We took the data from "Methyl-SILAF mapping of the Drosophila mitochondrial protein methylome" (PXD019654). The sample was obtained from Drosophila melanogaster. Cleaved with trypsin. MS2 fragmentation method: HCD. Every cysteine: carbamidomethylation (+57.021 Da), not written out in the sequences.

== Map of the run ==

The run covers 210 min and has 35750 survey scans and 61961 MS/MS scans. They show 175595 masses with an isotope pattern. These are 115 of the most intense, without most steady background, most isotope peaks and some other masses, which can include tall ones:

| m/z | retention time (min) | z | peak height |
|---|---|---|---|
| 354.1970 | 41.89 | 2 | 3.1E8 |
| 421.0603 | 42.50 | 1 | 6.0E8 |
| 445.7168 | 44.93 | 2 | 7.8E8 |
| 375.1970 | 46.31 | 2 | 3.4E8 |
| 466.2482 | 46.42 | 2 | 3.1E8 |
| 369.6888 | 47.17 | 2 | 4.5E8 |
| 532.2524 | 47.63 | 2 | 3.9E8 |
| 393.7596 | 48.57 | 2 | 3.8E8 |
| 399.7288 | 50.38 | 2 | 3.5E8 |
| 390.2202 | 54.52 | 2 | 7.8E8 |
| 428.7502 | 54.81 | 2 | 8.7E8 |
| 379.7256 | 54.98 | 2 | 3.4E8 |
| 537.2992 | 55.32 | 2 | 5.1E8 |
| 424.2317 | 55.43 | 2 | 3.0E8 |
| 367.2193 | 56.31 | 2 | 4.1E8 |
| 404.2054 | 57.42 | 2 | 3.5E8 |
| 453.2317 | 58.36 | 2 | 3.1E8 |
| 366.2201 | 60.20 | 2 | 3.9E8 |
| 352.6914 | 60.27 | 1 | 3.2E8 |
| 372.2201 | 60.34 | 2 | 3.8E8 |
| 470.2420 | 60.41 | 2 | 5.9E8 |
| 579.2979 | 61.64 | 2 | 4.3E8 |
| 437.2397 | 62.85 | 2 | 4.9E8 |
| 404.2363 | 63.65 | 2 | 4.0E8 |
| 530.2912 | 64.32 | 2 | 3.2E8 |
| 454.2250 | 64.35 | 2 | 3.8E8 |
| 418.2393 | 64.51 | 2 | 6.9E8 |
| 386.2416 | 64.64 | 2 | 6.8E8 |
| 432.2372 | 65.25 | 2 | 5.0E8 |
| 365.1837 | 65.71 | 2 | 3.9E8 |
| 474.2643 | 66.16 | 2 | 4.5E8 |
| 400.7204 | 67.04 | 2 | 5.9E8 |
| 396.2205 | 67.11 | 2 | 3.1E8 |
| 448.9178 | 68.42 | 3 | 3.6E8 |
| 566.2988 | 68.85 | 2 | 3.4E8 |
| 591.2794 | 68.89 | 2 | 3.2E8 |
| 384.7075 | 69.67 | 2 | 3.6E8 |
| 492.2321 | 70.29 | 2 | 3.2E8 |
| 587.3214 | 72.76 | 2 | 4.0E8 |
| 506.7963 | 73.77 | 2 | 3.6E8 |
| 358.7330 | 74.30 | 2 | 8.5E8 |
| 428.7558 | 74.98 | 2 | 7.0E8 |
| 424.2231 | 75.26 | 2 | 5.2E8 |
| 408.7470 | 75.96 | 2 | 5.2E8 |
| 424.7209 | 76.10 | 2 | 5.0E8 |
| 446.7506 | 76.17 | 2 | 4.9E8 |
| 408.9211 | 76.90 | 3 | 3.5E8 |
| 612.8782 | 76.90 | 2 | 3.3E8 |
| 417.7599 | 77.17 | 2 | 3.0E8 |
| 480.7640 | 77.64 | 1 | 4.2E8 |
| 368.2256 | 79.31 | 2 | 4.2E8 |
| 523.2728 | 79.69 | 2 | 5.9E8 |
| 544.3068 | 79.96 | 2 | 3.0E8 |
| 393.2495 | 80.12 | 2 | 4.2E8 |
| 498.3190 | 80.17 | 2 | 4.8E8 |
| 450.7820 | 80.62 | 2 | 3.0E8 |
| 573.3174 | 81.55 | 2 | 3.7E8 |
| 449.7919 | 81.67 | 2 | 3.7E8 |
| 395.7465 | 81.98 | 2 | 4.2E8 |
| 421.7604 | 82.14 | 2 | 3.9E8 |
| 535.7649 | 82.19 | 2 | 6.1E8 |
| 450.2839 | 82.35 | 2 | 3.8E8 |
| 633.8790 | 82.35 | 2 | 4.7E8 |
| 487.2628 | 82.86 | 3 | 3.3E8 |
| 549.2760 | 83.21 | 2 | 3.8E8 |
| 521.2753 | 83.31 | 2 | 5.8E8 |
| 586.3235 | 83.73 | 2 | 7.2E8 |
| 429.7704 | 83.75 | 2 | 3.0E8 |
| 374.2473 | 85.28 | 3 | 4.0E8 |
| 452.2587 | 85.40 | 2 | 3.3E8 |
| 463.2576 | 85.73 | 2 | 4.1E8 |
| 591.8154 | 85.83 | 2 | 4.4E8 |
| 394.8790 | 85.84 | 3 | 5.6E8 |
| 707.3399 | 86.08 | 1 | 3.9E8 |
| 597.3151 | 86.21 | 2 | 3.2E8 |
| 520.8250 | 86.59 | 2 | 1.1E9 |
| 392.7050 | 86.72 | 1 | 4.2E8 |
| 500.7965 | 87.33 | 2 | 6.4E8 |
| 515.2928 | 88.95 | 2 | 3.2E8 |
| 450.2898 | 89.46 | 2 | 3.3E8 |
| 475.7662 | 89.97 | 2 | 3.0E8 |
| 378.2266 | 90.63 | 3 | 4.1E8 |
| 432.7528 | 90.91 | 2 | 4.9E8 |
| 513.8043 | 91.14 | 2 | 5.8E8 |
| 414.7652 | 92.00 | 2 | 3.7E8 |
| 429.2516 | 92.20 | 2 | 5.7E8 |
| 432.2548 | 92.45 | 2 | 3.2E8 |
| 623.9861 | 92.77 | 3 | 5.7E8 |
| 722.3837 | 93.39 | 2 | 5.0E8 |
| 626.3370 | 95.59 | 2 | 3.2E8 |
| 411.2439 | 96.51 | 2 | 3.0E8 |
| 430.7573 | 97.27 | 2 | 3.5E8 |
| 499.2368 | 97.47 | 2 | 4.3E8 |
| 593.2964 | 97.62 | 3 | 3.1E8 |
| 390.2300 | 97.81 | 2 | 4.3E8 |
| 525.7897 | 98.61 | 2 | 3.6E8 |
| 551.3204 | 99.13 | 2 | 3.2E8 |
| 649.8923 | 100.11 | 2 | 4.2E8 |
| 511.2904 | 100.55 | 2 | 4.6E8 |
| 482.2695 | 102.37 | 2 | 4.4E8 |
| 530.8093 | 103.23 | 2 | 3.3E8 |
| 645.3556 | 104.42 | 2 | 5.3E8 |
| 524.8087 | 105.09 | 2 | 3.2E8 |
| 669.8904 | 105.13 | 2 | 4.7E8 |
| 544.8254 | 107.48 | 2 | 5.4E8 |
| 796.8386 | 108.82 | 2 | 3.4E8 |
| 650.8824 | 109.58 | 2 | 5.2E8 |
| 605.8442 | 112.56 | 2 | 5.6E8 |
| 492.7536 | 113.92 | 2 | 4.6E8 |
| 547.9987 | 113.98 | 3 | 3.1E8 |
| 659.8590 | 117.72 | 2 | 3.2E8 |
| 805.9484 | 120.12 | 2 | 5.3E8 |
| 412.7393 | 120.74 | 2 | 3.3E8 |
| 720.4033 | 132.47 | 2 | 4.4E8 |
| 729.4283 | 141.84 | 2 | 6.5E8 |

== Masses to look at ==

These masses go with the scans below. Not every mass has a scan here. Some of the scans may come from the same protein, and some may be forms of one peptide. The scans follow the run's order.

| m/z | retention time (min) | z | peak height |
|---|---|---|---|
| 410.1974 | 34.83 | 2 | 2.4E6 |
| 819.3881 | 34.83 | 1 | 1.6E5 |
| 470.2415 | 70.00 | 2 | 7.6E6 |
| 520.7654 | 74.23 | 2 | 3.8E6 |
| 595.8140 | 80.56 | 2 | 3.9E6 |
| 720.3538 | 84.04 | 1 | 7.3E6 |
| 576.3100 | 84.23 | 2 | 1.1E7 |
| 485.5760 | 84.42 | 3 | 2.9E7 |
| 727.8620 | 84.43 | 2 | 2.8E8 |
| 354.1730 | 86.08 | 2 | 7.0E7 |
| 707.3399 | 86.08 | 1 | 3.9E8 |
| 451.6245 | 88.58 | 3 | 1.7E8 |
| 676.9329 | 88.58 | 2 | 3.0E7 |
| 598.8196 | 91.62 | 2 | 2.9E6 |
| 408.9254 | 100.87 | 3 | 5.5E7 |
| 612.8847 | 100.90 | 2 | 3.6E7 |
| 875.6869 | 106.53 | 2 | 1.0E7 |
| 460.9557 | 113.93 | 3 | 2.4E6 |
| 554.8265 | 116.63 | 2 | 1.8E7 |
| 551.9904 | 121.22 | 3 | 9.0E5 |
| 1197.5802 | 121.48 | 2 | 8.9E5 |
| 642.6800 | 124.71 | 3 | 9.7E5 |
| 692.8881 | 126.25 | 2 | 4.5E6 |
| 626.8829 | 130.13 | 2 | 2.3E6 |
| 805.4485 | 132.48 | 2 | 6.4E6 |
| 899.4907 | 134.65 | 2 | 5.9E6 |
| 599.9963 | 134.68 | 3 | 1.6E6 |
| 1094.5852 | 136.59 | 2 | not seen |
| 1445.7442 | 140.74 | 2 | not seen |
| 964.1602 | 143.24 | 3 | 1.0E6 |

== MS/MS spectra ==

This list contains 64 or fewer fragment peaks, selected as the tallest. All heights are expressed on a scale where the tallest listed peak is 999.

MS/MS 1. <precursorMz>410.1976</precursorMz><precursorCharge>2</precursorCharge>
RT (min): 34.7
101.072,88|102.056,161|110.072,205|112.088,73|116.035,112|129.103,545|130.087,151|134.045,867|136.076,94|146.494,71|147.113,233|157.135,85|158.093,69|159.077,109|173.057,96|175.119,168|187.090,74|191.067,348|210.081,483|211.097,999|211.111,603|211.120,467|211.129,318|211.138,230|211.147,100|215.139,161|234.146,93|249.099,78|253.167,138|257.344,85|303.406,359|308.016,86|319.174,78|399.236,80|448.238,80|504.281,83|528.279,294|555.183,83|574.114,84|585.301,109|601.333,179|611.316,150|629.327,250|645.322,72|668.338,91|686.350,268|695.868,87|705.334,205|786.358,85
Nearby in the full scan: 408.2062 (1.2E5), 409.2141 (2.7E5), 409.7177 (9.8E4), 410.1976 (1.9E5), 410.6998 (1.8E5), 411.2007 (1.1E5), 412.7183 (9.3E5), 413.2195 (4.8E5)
What each peak is: 134.045 = y_1 | 191.067 = y_2 | 399.236 = b_3 | 528.279 = b_4 | 629.327 = b_5 | 686.350 = b_6 | 116.035 = y_1-H2O | 173.057 = y_2-H2O | 253.167 = b_2-NH3 | 611.316 = b_5-H2O | 668.338 = b_6-H2O | 601.333 = a_5 | 102.056 = E immonium | 112.088 = R-NH3 immonium
Assignment: LREETGD (95%)

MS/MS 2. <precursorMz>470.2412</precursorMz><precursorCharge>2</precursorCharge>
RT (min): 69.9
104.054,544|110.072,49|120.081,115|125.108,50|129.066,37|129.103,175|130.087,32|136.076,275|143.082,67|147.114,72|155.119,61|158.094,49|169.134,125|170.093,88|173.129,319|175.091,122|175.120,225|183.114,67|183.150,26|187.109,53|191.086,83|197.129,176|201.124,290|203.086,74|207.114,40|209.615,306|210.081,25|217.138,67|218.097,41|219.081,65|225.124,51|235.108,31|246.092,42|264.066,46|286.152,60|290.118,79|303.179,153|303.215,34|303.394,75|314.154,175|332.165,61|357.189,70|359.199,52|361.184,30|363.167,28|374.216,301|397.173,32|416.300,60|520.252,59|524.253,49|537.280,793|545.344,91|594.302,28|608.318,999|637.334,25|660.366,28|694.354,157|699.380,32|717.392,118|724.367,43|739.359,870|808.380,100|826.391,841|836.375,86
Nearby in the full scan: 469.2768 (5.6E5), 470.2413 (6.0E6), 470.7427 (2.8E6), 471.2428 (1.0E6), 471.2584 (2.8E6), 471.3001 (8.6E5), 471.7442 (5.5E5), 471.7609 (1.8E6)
What each peak is: 175.120 = y_1 | 303.179 = y_3 | 374.216 = y_4 | 537.280 = y_5 | 608.318 = y_6 | 739.359 = y_7 | 826.391 = y_8 | 201.124 = b_2 | 332.165 = b_3 | 158.094 = y_1-NH3 | 286.152 = y_3-NH3 | 357.189 = y_4-NH3 | 520.252 = y_5-NH3 | 808.380 = y_8-H2O | 183.114 = b_2-H2O | 314.154 = b_3-H2O | 173.129 = a_2 | 129.066 = AG internal | 175.091 = MA-CO internal | 191.086 = SM-CO internal | 203.086 = MA internal | 207.114 = AY-CO internal | 219.081 = SM internal | 235.108 = AY internal | 290.118 = SMA internal | 363.167 = AYAG internal | 104.054 = M immonium | 136.076 = Y immonium
Assignment: LSMAYAGAR (99%)

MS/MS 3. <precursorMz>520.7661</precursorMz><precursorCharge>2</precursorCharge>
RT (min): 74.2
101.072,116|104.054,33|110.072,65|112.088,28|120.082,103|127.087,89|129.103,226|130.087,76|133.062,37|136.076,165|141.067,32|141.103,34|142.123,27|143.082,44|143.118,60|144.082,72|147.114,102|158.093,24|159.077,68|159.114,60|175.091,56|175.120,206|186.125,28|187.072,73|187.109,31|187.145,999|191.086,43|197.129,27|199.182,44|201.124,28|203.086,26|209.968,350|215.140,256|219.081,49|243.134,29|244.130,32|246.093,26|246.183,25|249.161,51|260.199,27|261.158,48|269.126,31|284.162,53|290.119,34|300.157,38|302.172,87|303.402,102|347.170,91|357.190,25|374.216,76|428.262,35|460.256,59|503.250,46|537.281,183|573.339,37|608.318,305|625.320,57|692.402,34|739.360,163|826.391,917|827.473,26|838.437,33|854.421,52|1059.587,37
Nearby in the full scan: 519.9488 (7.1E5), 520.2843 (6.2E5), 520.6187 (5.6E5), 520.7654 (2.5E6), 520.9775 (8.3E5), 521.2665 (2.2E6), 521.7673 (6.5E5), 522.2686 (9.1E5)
Against scan 2, this peptide measures about 101.05 Da heavier. Recurring here: scan 2's y_1, y_4, y_5, y_6, y_7 and y_8. Shifted by that mass: scan 2's b_2 to 302.172 (b_3 here).
What each peak is: 175.120 = y_1 | 374.216 = y_4 | 537.281 = y_5 | 608.318 = y_6 | 739.360 = y_7 | 826.391 = y_8 | 215.140 = b_2 | 302.172 = b_3 | 158.093 = y_1-NH3 | 357.190 = y_4-NH3 | 197.129 = b_2-H2O | 284.162 = b_3-H2O | 187.145 = a_2 | 175.091 = MA-CO internal | 191.086 = SM-CO internal | 201.124 = LS internal | 203.086 = MA internal | 219.081 = SM internal | 290.119 = SMA internal | 104.054 = M immonium | 112.088 = R-NH3 immonium | 136.076 = Y immonium
Assignment: TLSMAYAGAR (99%)

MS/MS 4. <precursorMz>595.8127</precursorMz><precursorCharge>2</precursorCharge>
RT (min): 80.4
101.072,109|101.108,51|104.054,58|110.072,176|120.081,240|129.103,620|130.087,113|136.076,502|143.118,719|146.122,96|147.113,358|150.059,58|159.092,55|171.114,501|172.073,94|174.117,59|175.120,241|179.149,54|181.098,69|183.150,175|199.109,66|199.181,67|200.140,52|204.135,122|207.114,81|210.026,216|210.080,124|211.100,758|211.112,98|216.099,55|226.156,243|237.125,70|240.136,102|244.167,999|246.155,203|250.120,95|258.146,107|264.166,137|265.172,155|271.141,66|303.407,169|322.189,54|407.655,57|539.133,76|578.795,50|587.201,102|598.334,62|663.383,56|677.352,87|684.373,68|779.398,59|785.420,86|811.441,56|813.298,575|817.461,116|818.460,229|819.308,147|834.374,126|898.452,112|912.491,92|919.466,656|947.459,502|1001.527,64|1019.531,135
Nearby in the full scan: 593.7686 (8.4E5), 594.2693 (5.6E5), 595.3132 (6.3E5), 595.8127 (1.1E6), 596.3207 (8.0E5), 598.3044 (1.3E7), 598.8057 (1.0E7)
What each peak is: 147.113 = y_1 | 244.167 = y_2 | 172.073 = b_2 | 271.141 = b_3 | 834.374 = b_8 | 947.459 = b_9 | 129.103 = y_1-H2O | 130.087 = y_1-NH3 | 226.156 = y_2-H2O | 919.466 = a_9 | 101.072 = Q immonium | 101.108 = K immonium
Assignment: NGVQENLGLPK with a sodium ion in place of a proton (+21.982 Da); the site is not settled (90%)

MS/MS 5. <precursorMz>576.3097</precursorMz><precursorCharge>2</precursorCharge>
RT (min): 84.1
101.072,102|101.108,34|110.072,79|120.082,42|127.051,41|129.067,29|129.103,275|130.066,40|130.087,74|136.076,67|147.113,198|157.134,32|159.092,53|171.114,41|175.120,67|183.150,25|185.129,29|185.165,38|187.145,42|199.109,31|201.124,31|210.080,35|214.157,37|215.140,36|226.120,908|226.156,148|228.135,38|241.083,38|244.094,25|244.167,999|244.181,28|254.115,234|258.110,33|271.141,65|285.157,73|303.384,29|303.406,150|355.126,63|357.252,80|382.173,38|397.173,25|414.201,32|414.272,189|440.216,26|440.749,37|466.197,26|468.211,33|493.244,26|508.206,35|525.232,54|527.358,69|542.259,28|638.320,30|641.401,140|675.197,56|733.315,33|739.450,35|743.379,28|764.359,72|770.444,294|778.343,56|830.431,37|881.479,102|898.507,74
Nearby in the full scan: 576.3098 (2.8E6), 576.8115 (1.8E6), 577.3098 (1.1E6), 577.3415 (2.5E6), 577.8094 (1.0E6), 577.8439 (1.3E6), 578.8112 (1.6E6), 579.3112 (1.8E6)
What each peak is: 147.113 = y_1 | 244.167 = y_2 | 357.252 = y_3 | 414.272 = y_4 | 527.358 = y_5 | 641.401 = y_6 | 770.444 = y_7 | 898.507 = y_8 | 254.115 = b_3 | 382.173 = b_4 | 129.103 = y_1-H2O | 130.087 = y_1-NH3 | 226.156 = y_2-H2O | 881.479 = y_8-NH3 | 440.749 = y_8-H2O++ | 778.343 = b_8-NH3 | 127.051 = a_2 | 226.120 = a_3 | 171.114 = LG internal | 228.135 = VQ internal | 244.094 = EN internal | 258.110 = QE internal | 285.157 = GVQ internal | 414.201 = GVQE internal | 101.072 = Q immonium | 101.108 = K immonium
Assignment: N[Ammonia-loss]GVQENLGLPK (70%) or something unlisted (30%)

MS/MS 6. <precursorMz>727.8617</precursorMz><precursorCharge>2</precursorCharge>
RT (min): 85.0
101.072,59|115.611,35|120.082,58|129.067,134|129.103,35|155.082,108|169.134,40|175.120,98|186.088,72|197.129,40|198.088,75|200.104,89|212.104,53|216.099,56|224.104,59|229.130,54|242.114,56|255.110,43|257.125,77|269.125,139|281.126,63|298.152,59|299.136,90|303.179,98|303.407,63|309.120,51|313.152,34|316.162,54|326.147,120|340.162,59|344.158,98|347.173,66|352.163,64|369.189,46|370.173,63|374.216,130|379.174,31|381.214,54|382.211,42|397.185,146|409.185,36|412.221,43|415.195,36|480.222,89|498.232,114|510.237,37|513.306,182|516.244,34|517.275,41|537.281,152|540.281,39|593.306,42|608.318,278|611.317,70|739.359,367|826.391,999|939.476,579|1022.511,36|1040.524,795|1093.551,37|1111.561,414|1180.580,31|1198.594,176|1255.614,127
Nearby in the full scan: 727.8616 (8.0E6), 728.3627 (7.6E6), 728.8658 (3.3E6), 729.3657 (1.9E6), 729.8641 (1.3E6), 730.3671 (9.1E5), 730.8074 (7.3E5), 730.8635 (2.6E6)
Relative to scan 3, the neutral mass is about 414.19 Da heavier. Shared peaks include that scan's y_1, y_4, y_5, y_6, y_7 and y_8.
What each peak is: 175.120 = y_1 | 303.179 = y_3 | 374.216 = y_4 | 537.281 = y_5 | 608.318 = y_6 | 739.359 = y_7 | 826.391 = y_8 | 939.476 = y_9 | 1040.524 = y_10 | 1111.561 = y_11 | 1198.594 = y_12 | 1255.614 = y_13 | 129.067 = b_2 | 200.104 = b_3 | 257.125 = b_4 | 344.158 = b_5 | 415.195 = b_6 | 516.244 = b_7 | 229.130 = y_2-NH3 | 1022.511 = y_10-H2O | 1093.551 = y_11-H2O | 1180.580 = y_12-H2O | 326.147 = b_5-H2O | 397.185 = b_6-H2O | 498.232 = b_7-H2O | 611.317 = b_8-H2O | 101.072 = a_2 | 316.162 = a_5 | 186.088 = GAG internal | 198.088 = AGS-H2O internal | 216.099 = AGS internal
Assignment: AGAGSATLSMAYAGAR (99%)

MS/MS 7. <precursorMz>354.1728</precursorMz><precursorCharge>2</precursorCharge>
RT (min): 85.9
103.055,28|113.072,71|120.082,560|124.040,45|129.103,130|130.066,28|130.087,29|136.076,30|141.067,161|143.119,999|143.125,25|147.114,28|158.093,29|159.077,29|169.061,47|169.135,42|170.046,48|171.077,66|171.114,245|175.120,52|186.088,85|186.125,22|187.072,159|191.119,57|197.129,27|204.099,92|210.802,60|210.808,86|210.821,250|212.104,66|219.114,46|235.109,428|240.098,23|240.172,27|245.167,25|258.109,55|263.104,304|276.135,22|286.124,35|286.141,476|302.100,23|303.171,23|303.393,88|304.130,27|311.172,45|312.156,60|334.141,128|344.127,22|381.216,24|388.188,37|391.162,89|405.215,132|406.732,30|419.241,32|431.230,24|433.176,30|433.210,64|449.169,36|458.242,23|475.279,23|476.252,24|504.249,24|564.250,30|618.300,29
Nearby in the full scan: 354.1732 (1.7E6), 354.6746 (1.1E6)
What each peak is: 204.099 = y_2 | 171.114 = b_2 | 286.141 = b_3 | 433.210 = b_4 | 504.249 = b_5 | 186.088 = y_2-H2O | 187.072 = y_2-NH3 | 258.109 = y_3-NH3 | 143.119 = a_2 | 405.215 = a_4 | 476.252 = a_5 | 191.119 = FA-CO internal | 219.114 = FA internal | 235.109 = DF-CO internal | 263.104 = DF internal | 334.141 = DFA internal | 120.082 = F immonium
Assignment: GIDFANA (95%)

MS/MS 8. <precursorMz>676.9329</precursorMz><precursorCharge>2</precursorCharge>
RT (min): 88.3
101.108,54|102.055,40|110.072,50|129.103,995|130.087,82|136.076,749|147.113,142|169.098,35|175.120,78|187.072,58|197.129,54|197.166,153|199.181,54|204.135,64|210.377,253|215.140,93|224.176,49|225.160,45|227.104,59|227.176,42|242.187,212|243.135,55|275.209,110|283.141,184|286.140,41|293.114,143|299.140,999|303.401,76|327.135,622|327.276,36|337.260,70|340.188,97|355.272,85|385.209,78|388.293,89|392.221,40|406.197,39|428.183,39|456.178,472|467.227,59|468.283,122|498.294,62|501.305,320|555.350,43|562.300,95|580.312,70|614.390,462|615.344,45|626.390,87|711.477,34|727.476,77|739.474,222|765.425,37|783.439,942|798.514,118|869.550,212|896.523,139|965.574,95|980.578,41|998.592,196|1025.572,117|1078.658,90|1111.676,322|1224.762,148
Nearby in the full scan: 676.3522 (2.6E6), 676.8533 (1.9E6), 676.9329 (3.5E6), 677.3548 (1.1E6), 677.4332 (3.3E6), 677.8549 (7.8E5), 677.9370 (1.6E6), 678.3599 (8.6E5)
What each peak is: 147.113 = y_1 | 275.209 = y_2 | 388.293 = y_3 | 614.390 = y_5 | 727.476 = y_6 | 798.514 = y_7 | 869.550 = y_8 | 998.592 = y_9 | 1111.676 = y_10 | 1224.762 = y_11 | 242.187 = b_2 | 355.272 = b_3 | 555.350 = b_5 | 626.390 = b_6 | 739.474 = b_7 | 965.574 = b_9 | 1078.658 = b_10 | 129.103 = y_1-H2O | 130.087 = y_1-NH3 | 980.578 = y_9-H2O | 224.176 = b_2-H2O | 225.160 = b_2-NH3 | 337.260 = b_3-H2O | 101.108 = a_1 | 327.276 = a_3 | 711.477 = a_7 | 340.188 = IPE internal | 385.209 = LEAA internal | 468.283 = PELK internal | 102.055 = E immonium
Assignment: KLLEAAIPELKK (99%)

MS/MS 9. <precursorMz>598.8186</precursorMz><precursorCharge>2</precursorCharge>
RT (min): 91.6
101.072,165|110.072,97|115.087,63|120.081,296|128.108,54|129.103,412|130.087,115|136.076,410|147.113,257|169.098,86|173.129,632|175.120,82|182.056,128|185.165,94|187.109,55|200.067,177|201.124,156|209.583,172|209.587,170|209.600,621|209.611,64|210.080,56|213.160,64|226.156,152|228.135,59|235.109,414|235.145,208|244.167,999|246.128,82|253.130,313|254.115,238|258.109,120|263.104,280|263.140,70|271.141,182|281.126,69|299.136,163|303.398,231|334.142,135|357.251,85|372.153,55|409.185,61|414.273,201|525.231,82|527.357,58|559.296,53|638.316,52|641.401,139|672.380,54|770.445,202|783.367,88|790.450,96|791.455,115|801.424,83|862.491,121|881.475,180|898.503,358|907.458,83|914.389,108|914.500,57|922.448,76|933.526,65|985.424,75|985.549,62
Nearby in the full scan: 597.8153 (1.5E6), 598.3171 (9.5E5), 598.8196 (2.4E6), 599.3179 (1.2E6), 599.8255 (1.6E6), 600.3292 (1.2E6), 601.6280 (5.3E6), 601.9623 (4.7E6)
What each peak is: 147.113 = y_1 | 244.167 = y_2 | 357.251 = y_3 | 414.273 = y_4 | 527.357 = y_5 | 641.401 = y_6 | 770.445 = y_7 | 898.503 = y_8 | 200.067 = b_2 | 299.136 = b_3 | 783.367 = b_7 | 129.103 = y_1-H2O | 130.087 = y_1-NH3 | 226.156 = y_2-H2O | 881.475 = y_8-NH3 | 182.056 = b_2-H2O | 281.126 = b_3-H2O | 409.185 = b_4-H2O | 271.141 = a_3 | 372.153 = QEN internal | 101.072 = Q immonium
Assignment: [Formyl]-NGVQENLGLPK (75%) or something unlisted (25%)

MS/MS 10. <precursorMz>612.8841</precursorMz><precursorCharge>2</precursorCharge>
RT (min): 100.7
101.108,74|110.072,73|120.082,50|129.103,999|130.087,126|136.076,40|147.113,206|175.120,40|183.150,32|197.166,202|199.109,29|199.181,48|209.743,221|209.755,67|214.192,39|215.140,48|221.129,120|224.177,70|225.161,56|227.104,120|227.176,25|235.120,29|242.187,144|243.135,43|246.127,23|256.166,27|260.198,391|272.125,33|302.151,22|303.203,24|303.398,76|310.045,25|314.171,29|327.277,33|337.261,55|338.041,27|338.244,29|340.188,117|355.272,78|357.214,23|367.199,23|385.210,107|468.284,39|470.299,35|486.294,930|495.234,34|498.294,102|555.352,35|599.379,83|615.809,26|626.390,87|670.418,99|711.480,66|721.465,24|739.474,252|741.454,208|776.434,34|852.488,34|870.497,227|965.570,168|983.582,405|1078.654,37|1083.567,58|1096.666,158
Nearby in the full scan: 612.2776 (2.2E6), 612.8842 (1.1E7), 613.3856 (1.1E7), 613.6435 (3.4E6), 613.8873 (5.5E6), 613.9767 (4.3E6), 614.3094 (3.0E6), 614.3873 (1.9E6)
Compared with scan 8, this peptide measures about 128.10 Da lighter. The peaks in common include scan 8's b_2, b_3, b_5, b_6, b_7, b_9, b_10 and y_1. Shifted by that mass: scan 8's y_3 to 260.198 (y_2 here), y_5 to 486.294 (y_4 here), y_6 to 599.379 (y_5 here), y_7 to 670.418 (y_6 here), y_8 to 741.454 (y_7 here).
What each peak is: 147.113 = y_1 | 260.198 = y_2 | 486.294 = y_4 | 599.379 = y_5 | 670.418 = y_6 | 741.454 = y_7 | 870.497 = y_8 | 983.582 = y_9 | 1096.666 = y_10 | 242.187 = b_2 | 355.272 = b_3 | 555.352 = b_5 | 626.390 = b_6 | 739.474 = b_7 | 965.570 = b_9 | 1078.654 = b_10 | 129.103 = y_1-H2O | 130.087 = y_1-NH3 | 468.284 = y_4-H2O | 852.488 = y_8-H2O | 224.177 = b_2-H2O | 225.161 = b_2-NH3 | 337.261 = b_3-H2O | 338.244 = b_3-NH3 | 721.465 = b_7-H2O | 101.108 = a_1 | 214.192 = a_2 | 327.277 = a_3 | 711.480 = a_7 | 199.109 = PE-CO internal | 199.181 = LL-CO internal | 215.140 = LE-CO internal | 227.104 = PE internal | 227.176 = LL internal | 243.135 = LE internal | 256.166 = AAI internal | 272.125 = EAA internal | 314.171 = LEA internal | 340.188 = IPE internal | 385.210 = LEAA internal
Assignment: KLLEAAIPELK (99%)

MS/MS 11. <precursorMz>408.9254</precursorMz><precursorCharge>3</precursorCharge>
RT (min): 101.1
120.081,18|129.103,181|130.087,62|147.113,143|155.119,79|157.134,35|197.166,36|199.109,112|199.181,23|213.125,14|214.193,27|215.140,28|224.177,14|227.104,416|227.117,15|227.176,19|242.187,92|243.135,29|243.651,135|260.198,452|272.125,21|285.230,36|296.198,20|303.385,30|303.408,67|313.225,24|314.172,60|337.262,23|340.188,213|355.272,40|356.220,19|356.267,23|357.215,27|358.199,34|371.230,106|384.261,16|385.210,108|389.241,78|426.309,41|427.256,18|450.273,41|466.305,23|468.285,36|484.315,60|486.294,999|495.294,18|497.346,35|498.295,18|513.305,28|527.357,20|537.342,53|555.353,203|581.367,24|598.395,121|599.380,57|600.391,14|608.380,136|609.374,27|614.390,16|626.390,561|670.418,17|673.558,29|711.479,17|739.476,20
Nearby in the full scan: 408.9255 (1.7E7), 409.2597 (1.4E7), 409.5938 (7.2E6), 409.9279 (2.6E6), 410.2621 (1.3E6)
The same neutral mass as scan 10, in a different charge state and at about the same time. Shared peaks include that scan's b_5, b_6, b_7, y_1, y_2, y_4, y_5 and y_6.
What each peak is: 147.113 = y_1 | 260.198 = y_2 | 389.241 = y_3 | 486.294 = y_4 | 243.651 = y_4++ | 599.380 = y_5 | 670.418 = y_6 | 371.230 = y_7++ | 242.187 = b_2 | 355.272 = b_3 | 484.315 = b_4 | 555.353 = b_5 | 626.390 = b_6 | 739.476 = b_7 | 129.103 = y_1-H2O | 130.087 = y_1-NH3 | 468.285 = y_4-H2O | 581.367 = y_5-H2O | 224.177 = b_2-H2O | 337.262 = b_3-H2O | 466.305 = b_4-H2O | 537.342 = b_5-H2O | 608.380 = b_6-H2O | 214.193 = a_2 | 527.357 = a_5 | 598.395 = a_6 | 711.479 = a_7 | 199.109 = PE-CO internal | 199.181 = LL-CO internal | 215.140 = LE-CO internal | 227.104 = PE internal | 227.176 = LL internal | 243.135 = LE internal | 272.125 = EAA internal | 314.172 = LEA internal | 340.188 = IPE internal | 356.220 = LLE internal | 385.210 = LEAA internal | 427.256 = LLEA internal
Assignment: KLLEAAIPELK (99%)

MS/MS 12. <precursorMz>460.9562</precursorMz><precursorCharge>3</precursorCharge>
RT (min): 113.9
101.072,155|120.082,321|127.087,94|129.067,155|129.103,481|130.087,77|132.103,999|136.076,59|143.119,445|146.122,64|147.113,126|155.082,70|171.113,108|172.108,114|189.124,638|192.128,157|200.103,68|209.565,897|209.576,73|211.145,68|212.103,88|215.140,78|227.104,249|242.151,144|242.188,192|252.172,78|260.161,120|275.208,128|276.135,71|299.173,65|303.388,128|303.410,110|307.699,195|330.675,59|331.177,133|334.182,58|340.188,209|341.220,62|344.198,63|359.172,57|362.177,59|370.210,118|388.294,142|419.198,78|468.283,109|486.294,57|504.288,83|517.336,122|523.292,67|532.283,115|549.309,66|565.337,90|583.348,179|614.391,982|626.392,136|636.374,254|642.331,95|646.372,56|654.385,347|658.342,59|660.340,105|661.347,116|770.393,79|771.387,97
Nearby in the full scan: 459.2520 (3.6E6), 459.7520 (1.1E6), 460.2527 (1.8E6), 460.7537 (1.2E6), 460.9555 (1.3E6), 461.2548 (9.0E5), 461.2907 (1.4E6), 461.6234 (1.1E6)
What each peak is: 147.113 = y_1 | 275.208 = y_2 | 388.294 = y_3 | 517.336 = y_4 | 614.391 = y_5 | 307.699 = y_5++ | 583.348 = b_5 | 654.385 = b_6 | 130.087 = y_1-NH3 | 252.172 = b_2-H2O | 565.337 = b_5-H2O | 636.374 = b_6-H2O | 129.103 = a_1 | 242.188 = a_2 | 626.392 = a_6 | 340.188 = IPE internal | 468.283 = PELK internal
Assignment: [Formyl]-KLLEAAIPELKK (40%) or something unlisted (60%)

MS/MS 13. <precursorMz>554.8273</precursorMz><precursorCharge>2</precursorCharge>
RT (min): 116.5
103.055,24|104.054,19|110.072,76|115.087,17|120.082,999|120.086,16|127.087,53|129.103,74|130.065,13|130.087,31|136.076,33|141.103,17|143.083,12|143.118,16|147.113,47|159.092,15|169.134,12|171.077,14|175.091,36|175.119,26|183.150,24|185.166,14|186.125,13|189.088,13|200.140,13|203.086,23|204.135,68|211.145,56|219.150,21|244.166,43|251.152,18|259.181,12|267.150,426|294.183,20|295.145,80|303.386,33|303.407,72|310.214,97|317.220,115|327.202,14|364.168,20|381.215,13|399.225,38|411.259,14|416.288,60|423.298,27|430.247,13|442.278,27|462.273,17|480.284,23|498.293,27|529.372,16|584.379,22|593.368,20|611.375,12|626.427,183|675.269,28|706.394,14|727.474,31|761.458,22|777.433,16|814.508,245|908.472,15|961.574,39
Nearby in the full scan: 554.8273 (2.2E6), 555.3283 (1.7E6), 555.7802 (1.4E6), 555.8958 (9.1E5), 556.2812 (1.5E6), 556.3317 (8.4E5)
What each peak is: 147.113 = y_1 | 204.135 = y_2 | 317.220 = y_3 | 416.288 = y_4 | 529.372 = y_5 | 626.427 = y_6 | 727.474 = y_7 | 814.508 = y_8 | 961.574 = y_9 | 295.145 = b_2 | 129.103 = y_1-H2O | 130.087 = y_1-NH3 | 186.125 = y_2-H2O | 364.168 = b_3-H2O | 267.150 = a_2 | 171.077 = ST-H2O internal | 183.150 = PL-CO internal | 189.088 = ST internal | 211.145 = PL internal | 310.214 = PLV internal | 399.225 = STPL internal | 411.259 = TPLV internal | 423.298 = PLVL internal | 120.082 = F immonium
Assignment: FFSTPLVLGK (99%)

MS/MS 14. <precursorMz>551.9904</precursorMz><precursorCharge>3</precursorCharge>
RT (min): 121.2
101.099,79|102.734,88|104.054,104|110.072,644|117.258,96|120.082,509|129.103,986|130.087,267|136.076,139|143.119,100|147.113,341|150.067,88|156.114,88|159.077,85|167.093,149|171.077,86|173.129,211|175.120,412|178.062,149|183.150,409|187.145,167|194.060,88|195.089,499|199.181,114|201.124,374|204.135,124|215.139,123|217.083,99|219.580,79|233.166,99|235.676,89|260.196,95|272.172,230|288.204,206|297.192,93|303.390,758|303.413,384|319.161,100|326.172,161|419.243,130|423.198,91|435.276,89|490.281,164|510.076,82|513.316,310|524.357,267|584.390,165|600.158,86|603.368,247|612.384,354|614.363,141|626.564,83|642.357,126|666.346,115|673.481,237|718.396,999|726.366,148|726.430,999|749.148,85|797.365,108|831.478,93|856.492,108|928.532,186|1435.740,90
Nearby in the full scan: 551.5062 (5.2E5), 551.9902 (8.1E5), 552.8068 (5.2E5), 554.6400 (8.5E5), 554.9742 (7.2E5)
What each peak is: 175.120 = y_1 | 288.204 = y_2 | 419.243 = y_3 | 490.281 = y_4 | 603.368 = y_5 | 718.396 = y_6 | 831.478 = y_7 | 928.532 = y_8 | 513.316 = b_5 | 612.384 = b_6 | 726.430 = b_7 | 584.390 = a_6 | 326.172 = PID internal | 104.054 = M immonium
Assignment: IRATAVNPIDLAMLR (99%)

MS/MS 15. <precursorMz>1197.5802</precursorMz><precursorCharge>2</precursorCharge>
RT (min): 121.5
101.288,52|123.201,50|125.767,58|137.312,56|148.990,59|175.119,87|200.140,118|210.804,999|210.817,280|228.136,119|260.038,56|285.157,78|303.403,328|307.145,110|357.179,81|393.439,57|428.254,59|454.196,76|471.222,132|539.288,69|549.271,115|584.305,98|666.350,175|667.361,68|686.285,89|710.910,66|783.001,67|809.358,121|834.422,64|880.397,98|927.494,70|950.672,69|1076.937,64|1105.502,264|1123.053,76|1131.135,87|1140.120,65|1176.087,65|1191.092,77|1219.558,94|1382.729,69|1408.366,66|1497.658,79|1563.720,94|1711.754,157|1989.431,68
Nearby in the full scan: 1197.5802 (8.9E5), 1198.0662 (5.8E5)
What each peak is: 307.145 = y_2 | 549.271 = y_4 | 809.358 = y_6 | 880.397 = y_7 | 1105.502 = y_9 | 1219.558 = y_10 | 1497.658 = y_12 | 1711.754 = y_14 | 228.136 = b_2 | 285.157 = b_3 | 471.222 = b_5 | 584.305 = b_6 | 454.196 = b_5-NH3 | 666.350 = b_7-NH3 | 200.140 = a_2 | 357.179 = LGAD internal | 686.285 = PQAMEE internal
Assignment: NLGADLVVDYN[Deamidated]NPQAMEELCK (75%) or NLGADLVVDYNN[Deamidated]PQAMEELCK (5%) or NLGADLVVDYNNPQAMEELCK via the M+1 peak (5%)
A deamidated peptide is hard to tell from a heavier isotope of the unmodified one.

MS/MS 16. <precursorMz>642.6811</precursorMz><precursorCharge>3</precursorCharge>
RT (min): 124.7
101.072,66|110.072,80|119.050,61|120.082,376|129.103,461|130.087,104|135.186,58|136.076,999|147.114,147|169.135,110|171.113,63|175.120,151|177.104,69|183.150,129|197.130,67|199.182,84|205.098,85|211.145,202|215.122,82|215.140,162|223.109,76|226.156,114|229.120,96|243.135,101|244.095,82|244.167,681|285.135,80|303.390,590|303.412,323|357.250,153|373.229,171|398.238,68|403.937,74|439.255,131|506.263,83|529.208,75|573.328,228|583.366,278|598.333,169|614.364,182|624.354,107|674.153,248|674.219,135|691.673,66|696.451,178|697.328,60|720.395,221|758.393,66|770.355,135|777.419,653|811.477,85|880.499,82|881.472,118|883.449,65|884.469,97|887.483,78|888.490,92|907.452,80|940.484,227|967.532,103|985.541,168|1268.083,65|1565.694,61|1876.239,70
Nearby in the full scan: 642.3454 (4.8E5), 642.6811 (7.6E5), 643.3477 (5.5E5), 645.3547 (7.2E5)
What each peak is: 147.114 = y_1 | 244.167 = y_2 | 357.250 = y_3 | 573.328 = y_5 | 720.395 = y_6 | 777.419 = y_7 | 940.484 = y_8 | 373.229 = b_3 | 583.366 = b_5 | 696.451 = b_6 | 811.477 = b_7 | 985.541 = b_9 | 129.103 = y_1-H2O | 130.087 = y_1-NH3 | 226.156 = y_2-H2O | 880.499 = b_8-H2O | 967.532 = b_9-H2O | 177.104 = GF-CO internal | 183.150 = PL-CO internal | 205.098 = GF internal | 211.145 = PL internal | 215.140 = EL-CO internal | 229.120 = ID internal | 243.135 = EL internal | 439.255 = PLID internal | 120.082 = F immonium | 136.076 = Y immonium
Assignment: KLMPLIDSSYGFSELPK via the M+1 peak (99%)

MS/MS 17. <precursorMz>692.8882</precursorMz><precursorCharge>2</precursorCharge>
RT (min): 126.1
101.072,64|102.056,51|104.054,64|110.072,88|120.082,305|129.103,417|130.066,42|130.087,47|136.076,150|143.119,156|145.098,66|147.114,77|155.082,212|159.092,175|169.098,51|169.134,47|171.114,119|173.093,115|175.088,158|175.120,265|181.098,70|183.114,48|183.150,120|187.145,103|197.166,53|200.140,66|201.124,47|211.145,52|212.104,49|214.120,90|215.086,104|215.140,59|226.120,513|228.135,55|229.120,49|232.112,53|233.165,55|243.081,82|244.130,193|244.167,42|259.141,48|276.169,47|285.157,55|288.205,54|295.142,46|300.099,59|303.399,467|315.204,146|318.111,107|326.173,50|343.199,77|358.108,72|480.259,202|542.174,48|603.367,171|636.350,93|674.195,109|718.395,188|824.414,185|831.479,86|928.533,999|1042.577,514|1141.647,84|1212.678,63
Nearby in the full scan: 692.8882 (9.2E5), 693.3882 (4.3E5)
Against scan 14, this peptide measures about 269.19 Da lighter. The peaks in common include that scan's y_1, y_2, y_5, y_6, y_7 and y_8. Moved by the same mass: that scan's b_5 to 244.130 (b_3 here), b_6 to 343.199 (b_4 here).
What each peak is: 175.120 = y_1 | 288.205 = y_2 | 603.367 = y_5 | 718.395 = y_6 | 831.479 = y_7 | 928.533 = y_8 | 1042.577 = y_9 | 1141.647 = y_10 | 1212.678 = y_11 | 173.093 = b_2 | 244.130 = b_3 | 343.199 = b_4 | 155.082 = b_2-H2O | 226.120 = b_3-H2O | 145.098 = a_2 | 315.204 = a_4 | 143.119 = AV-CO internal | 171.114 = AV internal | 183.150 = PI-CO internal | 201.124 = ID-CO internal | 211.145 = PI internal | 212.104 = NP internal | 214.120 = VN internal | 229.120 = ID internal | 285.157 = AVN internal | 326.173 = PID internal | 104.054 = M immonium
Assignment: ATAVNPIDLAMLR (99%)

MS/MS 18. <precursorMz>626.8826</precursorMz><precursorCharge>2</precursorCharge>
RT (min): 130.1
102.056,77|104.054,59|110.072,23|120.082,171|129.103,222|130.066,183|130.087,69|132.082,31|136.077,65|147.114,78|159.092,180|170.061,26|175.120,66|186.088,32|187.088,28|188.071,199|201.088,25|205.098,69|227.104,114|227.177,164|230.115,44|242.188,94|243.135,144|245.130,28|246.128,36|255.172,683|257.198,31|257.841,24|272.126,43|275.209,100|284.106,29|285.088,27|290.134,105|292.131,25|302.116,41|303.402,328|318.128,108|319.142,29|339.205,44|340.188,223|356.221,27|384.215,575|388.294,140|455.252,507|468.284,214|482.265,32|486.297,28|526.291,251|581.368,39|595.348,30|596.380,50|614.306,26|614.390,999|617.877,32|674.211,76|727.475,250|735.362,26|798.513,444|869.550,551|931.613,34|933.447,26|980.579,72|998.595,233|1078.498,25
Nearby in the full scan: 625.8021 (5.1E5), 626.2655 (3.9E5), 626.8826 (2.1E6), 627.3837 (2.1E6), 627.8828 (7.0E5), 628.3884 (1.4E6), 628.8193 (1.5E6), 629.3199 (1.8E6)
Compared with scan 8, the neutral mass is about 100.10 Da lighter. The peaks in common include that scan's y_1, y_2, y_3, y_5, y_6, y_7, y_8 and y_9. Shifted by that mass: that scan's b_3 to 255.172 (b_2 here), b_5 to 455.252 (b_4 here), b_6 to 526.291 (b_5 here).
What each peak is: 147.114 = y_1 | 275.209 = y_2 | 388.294 = y_3 | 614.390 = y_5 | 727.475 = y_6 | 798.513 = y_7 | 869.550 = y_8 | 998.595 = y_9 | 255.172 = b_2 | 384.215 = b_3 | 455.252 = b_4 | 526.291 = b_5 | 129.103 = y_1-H2O | 130.087 = y_1-NH3 | 257.198 = y_2-H2O | 596.380 = y_5-H2O | 980.579 = y_9-H2O | 227.177 = a_2 | 356.221 = a_3 | 617.877 = parent-H2O++ | 201.088 = EA internal | 227.104 = PE internal | 242.188 = LK internal | 243.135 = LE internal | 272.126 = EAA internal | 340.188 = IPE internal | 468.284 = PELK internal | 102.056 = E immonium
Assignment: [Formyl]-LLEAAIPELKK (90%)

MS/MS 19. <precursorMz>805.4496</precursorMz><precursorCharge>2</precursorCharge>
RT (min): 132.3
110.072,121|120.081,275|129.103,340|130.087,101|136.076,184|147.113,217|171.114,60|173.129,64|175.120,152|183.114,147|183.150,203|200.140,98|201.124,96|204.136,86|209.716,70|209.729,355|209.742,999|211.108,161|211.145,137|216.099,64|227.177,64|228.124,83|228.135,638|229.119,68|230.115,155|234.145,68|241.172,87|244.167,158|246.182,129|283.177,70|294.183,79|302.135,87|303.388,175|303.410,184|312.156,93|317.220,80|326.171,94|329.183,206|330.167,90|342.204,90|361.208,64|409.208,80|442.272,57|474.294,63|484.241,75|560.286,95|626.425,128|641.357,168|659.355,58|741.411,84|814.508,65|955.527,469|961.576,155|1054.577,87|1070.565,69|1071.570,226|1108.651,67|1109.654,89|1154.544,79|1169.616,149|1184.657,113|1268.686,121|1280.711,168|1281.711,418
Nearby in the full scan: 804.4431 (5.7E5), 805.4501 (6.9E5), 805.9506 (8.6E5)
Relative to scan 13, this peptide measures about 501.24 Da heavier. Shared peaks include that scan's y_1, y_2, y_3, y_6, y_8 and y_9.
What each peak is: 147.113 = y_1 | 204.136 = y_2 | 317.220 = y_3 | 626.425 = y_6 | 814.508 = y_8 | 961.576 = y_9 | 1108.651 = y_10 | 201.124 = b_2 | 330.167 = b_3 | 129.103 = y_1-H2O | 130.087 = y_1-NH3 | 183.114 = b_2-H2O | 312.156 = b_3-H2O | 484.241 = b_5-H2O | 173.129 = a_2 | 120.081 = F immonium | 1109.654 = y_10 M+1
Assignment: VTEATFFSTPLVLGK (99%)

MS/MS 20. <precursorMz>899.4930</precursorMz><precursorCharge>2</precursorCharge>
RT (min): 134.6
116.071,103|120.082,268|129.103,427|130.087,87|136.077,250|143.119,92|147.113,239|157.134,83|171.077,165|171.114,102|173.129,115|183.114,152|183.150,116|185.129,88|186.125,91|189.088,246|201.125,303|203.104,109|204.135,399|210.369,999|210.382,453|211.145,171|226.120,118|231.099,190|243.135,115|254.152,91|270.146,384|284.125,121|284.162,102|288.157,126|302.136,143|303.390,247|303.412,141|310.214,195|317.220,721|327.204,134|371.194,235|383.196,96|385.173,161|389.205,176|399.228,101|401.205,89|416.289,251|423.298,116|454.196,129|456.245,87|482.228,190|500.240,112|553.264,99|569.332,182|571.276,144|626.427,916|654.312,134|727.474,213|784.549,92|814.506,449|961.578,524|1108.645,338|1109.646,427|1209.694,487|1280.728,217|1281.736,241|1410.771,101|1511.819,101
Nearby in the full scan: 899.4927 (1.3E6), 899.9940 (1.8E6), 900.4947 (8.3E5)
Against scan 19, the neutral mass is about 188.09 Da heavier. The peaks in common include that scan's y_1, y_2, y_3, y_6, y_8, y_9 and y_10. Moved by the same mass: scan 19's b_2 to 389.205 (b_4 here).
What each peak is: 147.113 = y_1 | 204.135 = y_2 | 317.220 = y_3 | 416.289 = y_4 | 626.427 = y_6 | 727.474 = y_7 | 814.506 = y_8 | 961.578 = y_9 | 1108.645 = y_10 | 1209.694 = y_11 | 1280.728 = y_12 | 189.088 = b_2 | 288.157 = b_3 | 389.205 = b_4 | 129.103 = y_1-H2O | 130.087 = y_1-NH3 | 186.125 = y_2-H2O | 171.077 = b_2-H2O | 270.146 = b_3-H2O | 371.194 = b_4-H2O | 500.240 = b_5-H2O | 571.276 = b_6-H2O | 143.119 = LG-CO internal | 171.114 = LG internal | 173.129 = TV-CO internal | 183.114 = TV-H2O internal | 183.150 = PL-CO internal | 201.125 = TV internal | 203.104 = TE-CO internal | 211.145 = PL internal | 231.099 = TE internal | 284.125 = TEA-H2O internal | 302.136 = TEA internal | 310.214 = PLV internal | 399.228 = STPL internal | 401.205 = VTEA internal | 423.298 = PLVL internal | 120.082 = F immonium | 1109.646 = y_10 M+1 | 1281.736 = y_12 M+1
Assignment: STVTEATFFSTPLVLGK (99%)

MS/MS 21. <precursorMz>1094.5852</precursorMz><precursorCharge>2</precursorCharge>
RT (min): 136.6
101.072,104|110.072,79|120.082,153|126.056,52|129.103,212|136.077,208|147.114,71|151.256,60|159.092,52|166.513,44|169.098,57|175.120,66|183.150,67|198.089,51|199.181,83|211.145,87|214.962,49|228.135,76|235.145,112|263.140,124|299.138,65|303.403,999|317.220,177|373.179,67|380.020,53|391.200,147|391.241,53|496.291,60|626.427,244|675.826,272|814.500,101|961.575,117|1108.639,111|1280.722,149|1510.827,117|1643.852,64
Compared with scan 20, the neutral mass is about 390.18 Da heavier. The peaks in common include scan 20's y_1, y_3, y_6, y_8, y_9, y_10 and y_12.
What each peak is: 147.114 = y_1 | 317.220 = y_3 | 626.427 = y_6 | 814.500 = y_8 | 961.575 = y_9 | 1108.639 = y_10 | 1280.722 = y_12 | 1510.827 = y_14 | 263.140 = b_2 | 391.200 = b_3 | 129.103 = y_1-H2O | 235.145 = a_2 | 101.072 = Q immonium | 120.082 = F immonium | 136.077 = Y immonium
Assignment: YVQSTVTEATFFSTPLVLGK (99%)

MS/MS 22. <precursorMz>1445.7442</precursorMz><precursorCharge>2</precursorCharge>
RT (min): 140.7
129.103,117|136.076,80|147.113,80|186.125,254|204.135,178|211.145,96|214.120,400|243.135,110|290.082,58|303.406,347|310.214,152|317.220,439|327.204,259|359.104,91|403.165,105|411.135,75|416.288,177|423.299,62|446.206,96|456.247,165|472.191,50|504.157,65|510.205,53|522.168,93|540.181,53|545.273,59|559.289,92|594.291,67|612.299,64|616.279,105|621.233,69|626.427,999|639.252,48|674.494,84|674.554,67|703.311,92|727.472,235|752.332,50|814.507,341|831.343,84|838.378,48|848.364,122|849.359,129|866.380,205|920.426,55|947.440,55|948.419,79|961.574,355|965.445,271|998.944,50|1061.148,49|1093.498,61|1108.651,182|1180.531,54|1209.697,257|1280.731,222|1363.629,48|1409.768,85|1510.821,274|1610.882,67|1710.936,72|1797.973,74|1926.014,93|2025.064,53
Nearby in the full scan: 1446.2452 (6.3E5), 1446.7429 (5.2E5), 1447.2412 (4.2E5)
Against scan 21, the neutral mass is about 702.32 Da heavier. Shared peaks include that scan's y_1, y_3, y_6, y_8, y_9, y_10, y_12 and y_14. Shifted by that mass: scan 21's b_2 to 965.445 (b_8 here), b_3 to 1093.498 (b_9 here).
What each peak is: 147.113 = y_1 | 204.135 = y_2 | 317.220 = y_3 | 416.288 = y_4 | 626.427 = y_6 | 727.472 = y_7 | 814.507 = y_8 | 961.574 = y_9 | 1108.651 = y_10 | 1209.697 = y_11 | 1280.731 = y_12 | 1409.768 = y_13 | 1510.821 = y_14 | 1710.936 = y_16 | 1797.973 = y_17 | 1926.014 = y_18 | 214.120 = b_2 | 327.204 = b_3 | 456.247 = b_4 | 616.279 = b_5 | 703.311 = b_6 | 866.380 = b_7 | 965.445 = b_8 | 1093.498 = b_9 | 1180.531 = b_10 | 129.103 = y_1-H2O | 848.364 = b_7-H2O | 947.440 = b_8-H2O | 948.419 = b_8-NH3 | 1363.629 = b_12-NH3 | 186.125 = a_2 | 838.378 = a_7 | 211.145 = PL internal | 243.135 = IE internal | 290.082 = EC internal | 310.214 = PLV internal | 403.165 = IEC internal | 411.135 = CSY internal | 423.299 = PLVL internal | 510.205 = CSYV internal | 540.181 = ECSY internal | 136.076 = Y immonium | 849.359 = b_7-H2O M+1
Assignment: NVIECSYVQSTVTEATFFSTPLVLGK (99%)

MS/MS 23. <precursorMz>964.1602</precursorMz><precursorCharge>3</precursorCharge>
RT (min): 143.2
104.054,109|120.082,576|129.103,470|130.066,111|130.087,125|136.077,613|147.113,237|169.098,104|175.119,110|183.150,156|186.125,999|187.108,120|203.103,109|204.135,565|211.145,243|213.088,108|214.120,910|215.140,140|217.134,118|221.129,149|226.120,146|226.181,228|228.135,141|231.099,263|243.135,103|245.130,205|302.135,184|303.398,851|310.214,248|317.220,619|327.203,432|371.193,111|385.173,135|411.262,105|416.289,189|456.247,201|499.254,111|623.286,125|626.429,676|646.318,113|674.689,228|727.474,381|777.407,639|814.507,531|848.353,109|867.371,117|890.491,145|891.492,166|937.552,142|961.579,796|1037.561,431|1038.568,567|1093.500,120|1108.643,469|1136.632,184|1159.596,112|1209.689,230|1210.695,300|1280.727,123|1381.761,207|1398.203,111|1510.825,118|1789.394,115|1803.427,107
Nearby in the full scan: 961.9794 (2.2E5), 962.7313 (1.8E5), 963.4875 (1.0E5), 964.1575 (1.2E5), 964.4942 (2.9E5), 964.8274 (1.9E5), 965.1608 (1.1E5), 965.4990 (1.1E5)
Same neutral mass as scan 22, at another charge, but 2 min later. Recurring here: scan 22's y_6, y_7, y_8, y_9, y_10, y_11, y_12 and y_14.
What each peak is: 147.113 = y_1 | 204.135 = y_2 | 317.220 = y_3 | 416.289 = y_4 | 626.429 = y_6 | 727.474 = y_7 | 814.507 = y_8 | 961.579 = y_9 | 1108.643 = y_10 | 1209.689 = y_11 | 1280.727 = y_12 | 1510.825 = y_14 | 214.120 = b_2 | 327.203 = b_3 | 456.247 = b_4 | 1093.500 = b_9 | 129.103 = y_1-H2O | 130.087 = y_1-NH3 | 187.108 = y_2-NH3 | 890.491 = y_17-H2O++ | 186.125 = a_2 | 183.150 = PL-CO internal | 203.103 = TE-CO internal | 211.145 = PL internal | 213.088 = TE-H2O internal | 215.140 = IE-CO internal | 228.135 = VQ internal | 231.099 = TE internal | 243.135 = IE internal | 302.135 = TEA internal | 310.214 = PLV internal | 411.262 = TPLV internal | 120.082 = F immonium | 136.077 = Y immonium | 1210.695 = y_11 M+1
Assignment: NVIECSYVQSTVTEATFFSTPLVLGK (99%)

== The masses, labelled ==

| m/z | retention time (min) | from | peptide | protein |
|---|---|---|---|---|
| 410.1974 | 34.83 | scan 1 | LREETGD | Rtn4ip1 |
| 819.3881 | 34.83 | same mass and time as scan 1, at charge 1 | LREETGD | Rtn4ip1 |
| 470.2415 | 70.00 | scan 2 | LSMAYAGAR | Mdh2 |
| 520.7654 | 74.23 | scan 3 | TLSMAYAGAR | Mdh2 |
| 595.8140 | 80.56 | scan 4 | NGVQENLGLPK and a sodium ion in place of a proton (+21.982 Da), position not fixed by the fragments | Mdh2 |
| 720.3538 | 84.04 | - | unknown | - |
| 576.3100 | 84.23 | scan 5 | N[Ammonia-loss]GVQENLGLPK (uncertain) | Mdh2, if the peptide is right |
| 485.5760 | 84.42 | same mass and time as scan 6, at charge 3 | AGAGSATLSMAYAGAR | Mdh2 |
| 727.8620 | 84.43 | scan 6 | AGAGSATLSMAYAGAR | Mdh2 |
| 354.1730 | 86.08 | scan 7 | GIDFANA | Mdh2 |
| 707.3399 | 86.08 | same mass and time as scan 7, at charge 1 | GIDFANA | Mdh2 |
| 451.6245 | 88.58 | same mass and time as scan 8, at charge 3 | KLLEAAIPELKK | Mdh2 |
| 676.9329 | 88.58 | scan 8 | KLLEAAIPELKK | Mdh2 |
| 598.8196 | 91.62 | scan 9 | [Formyl]-NGVQENLGLPK (uncertain) | Mdh2, if the peptide is right |
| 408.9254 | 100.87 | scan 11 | KLLEAAIPELK | Mdh2 |
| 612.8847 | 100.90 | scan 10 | KLLEAAIPELK | Mdh2 |
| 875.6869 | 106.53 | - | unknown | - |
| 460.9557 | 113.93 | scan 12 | [Formyl]-KLLEAAIPELKK (only a guess) | Mdh2, if the peptide is right |
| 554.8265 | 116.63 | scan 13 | FFSTPLVLGK | Mdh2 |
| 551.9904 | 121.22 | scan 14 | IRATAVNPIDLAMLR | Rtn4ip1 |
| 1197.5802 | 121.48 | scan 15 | NLGADLVVDYN[Deamidated]NPQAMEELCK (uncertain) | Rtn4ip1 |
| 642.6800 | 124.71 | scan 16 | KLMPLIDSSYGFSELPK via the M+1 peak | Rtn4ip1 |
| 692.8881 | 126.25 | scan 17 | ATAVNPIDLAMLR | Rtn4ip1 |
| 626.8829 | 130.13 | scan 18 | [Formyl]-LLEAAIPELKK | Mdh2 |
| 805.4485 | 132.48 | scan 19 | VTEATFFSTPLVLGK | Mdh2 |
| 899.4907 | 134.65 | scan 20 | STVTEATFFSTPLVLGK | Mdh2 |
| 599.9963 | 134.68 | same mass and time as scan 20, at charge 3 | STVTEATFFSTPLVLGK | Mdh2 |
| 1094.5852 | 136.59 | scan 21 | YVQSTVTEATFFSTPLVLGK | Mdh2 |
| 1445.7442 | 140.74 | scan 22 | NVIECSYVQSTVTEATFFSTPLVLGK | Mdh2 |
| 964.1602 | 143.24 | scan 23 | NVIECSYVQSTVTEATFFSTPLVLGK | Mdh2 |

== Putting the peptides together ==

- Scans 1, 14, 15, 16 and 17: 5 peptides of NAD(P)H oxidoreductase RTN4IP1, mitochondrial (Rtn4ip1, Q8IPZ3). These scans cover residues 87-101, 260-280, 373-389 and 407-413 of its 413 residues.
- Scans 2, 3, 4, 6, 7, 8, 10, 11, 13, 18, 19, 20, 21, 22 and 23: 13 peptides of Malate dehydrogenase, mitochondrial (Mdh2, Q9VEB1). These scans cover residues 242-257, 271-307, 314-325 and 330-336 of its 336 residues. Scans 5, 9 and 12 may belong here too.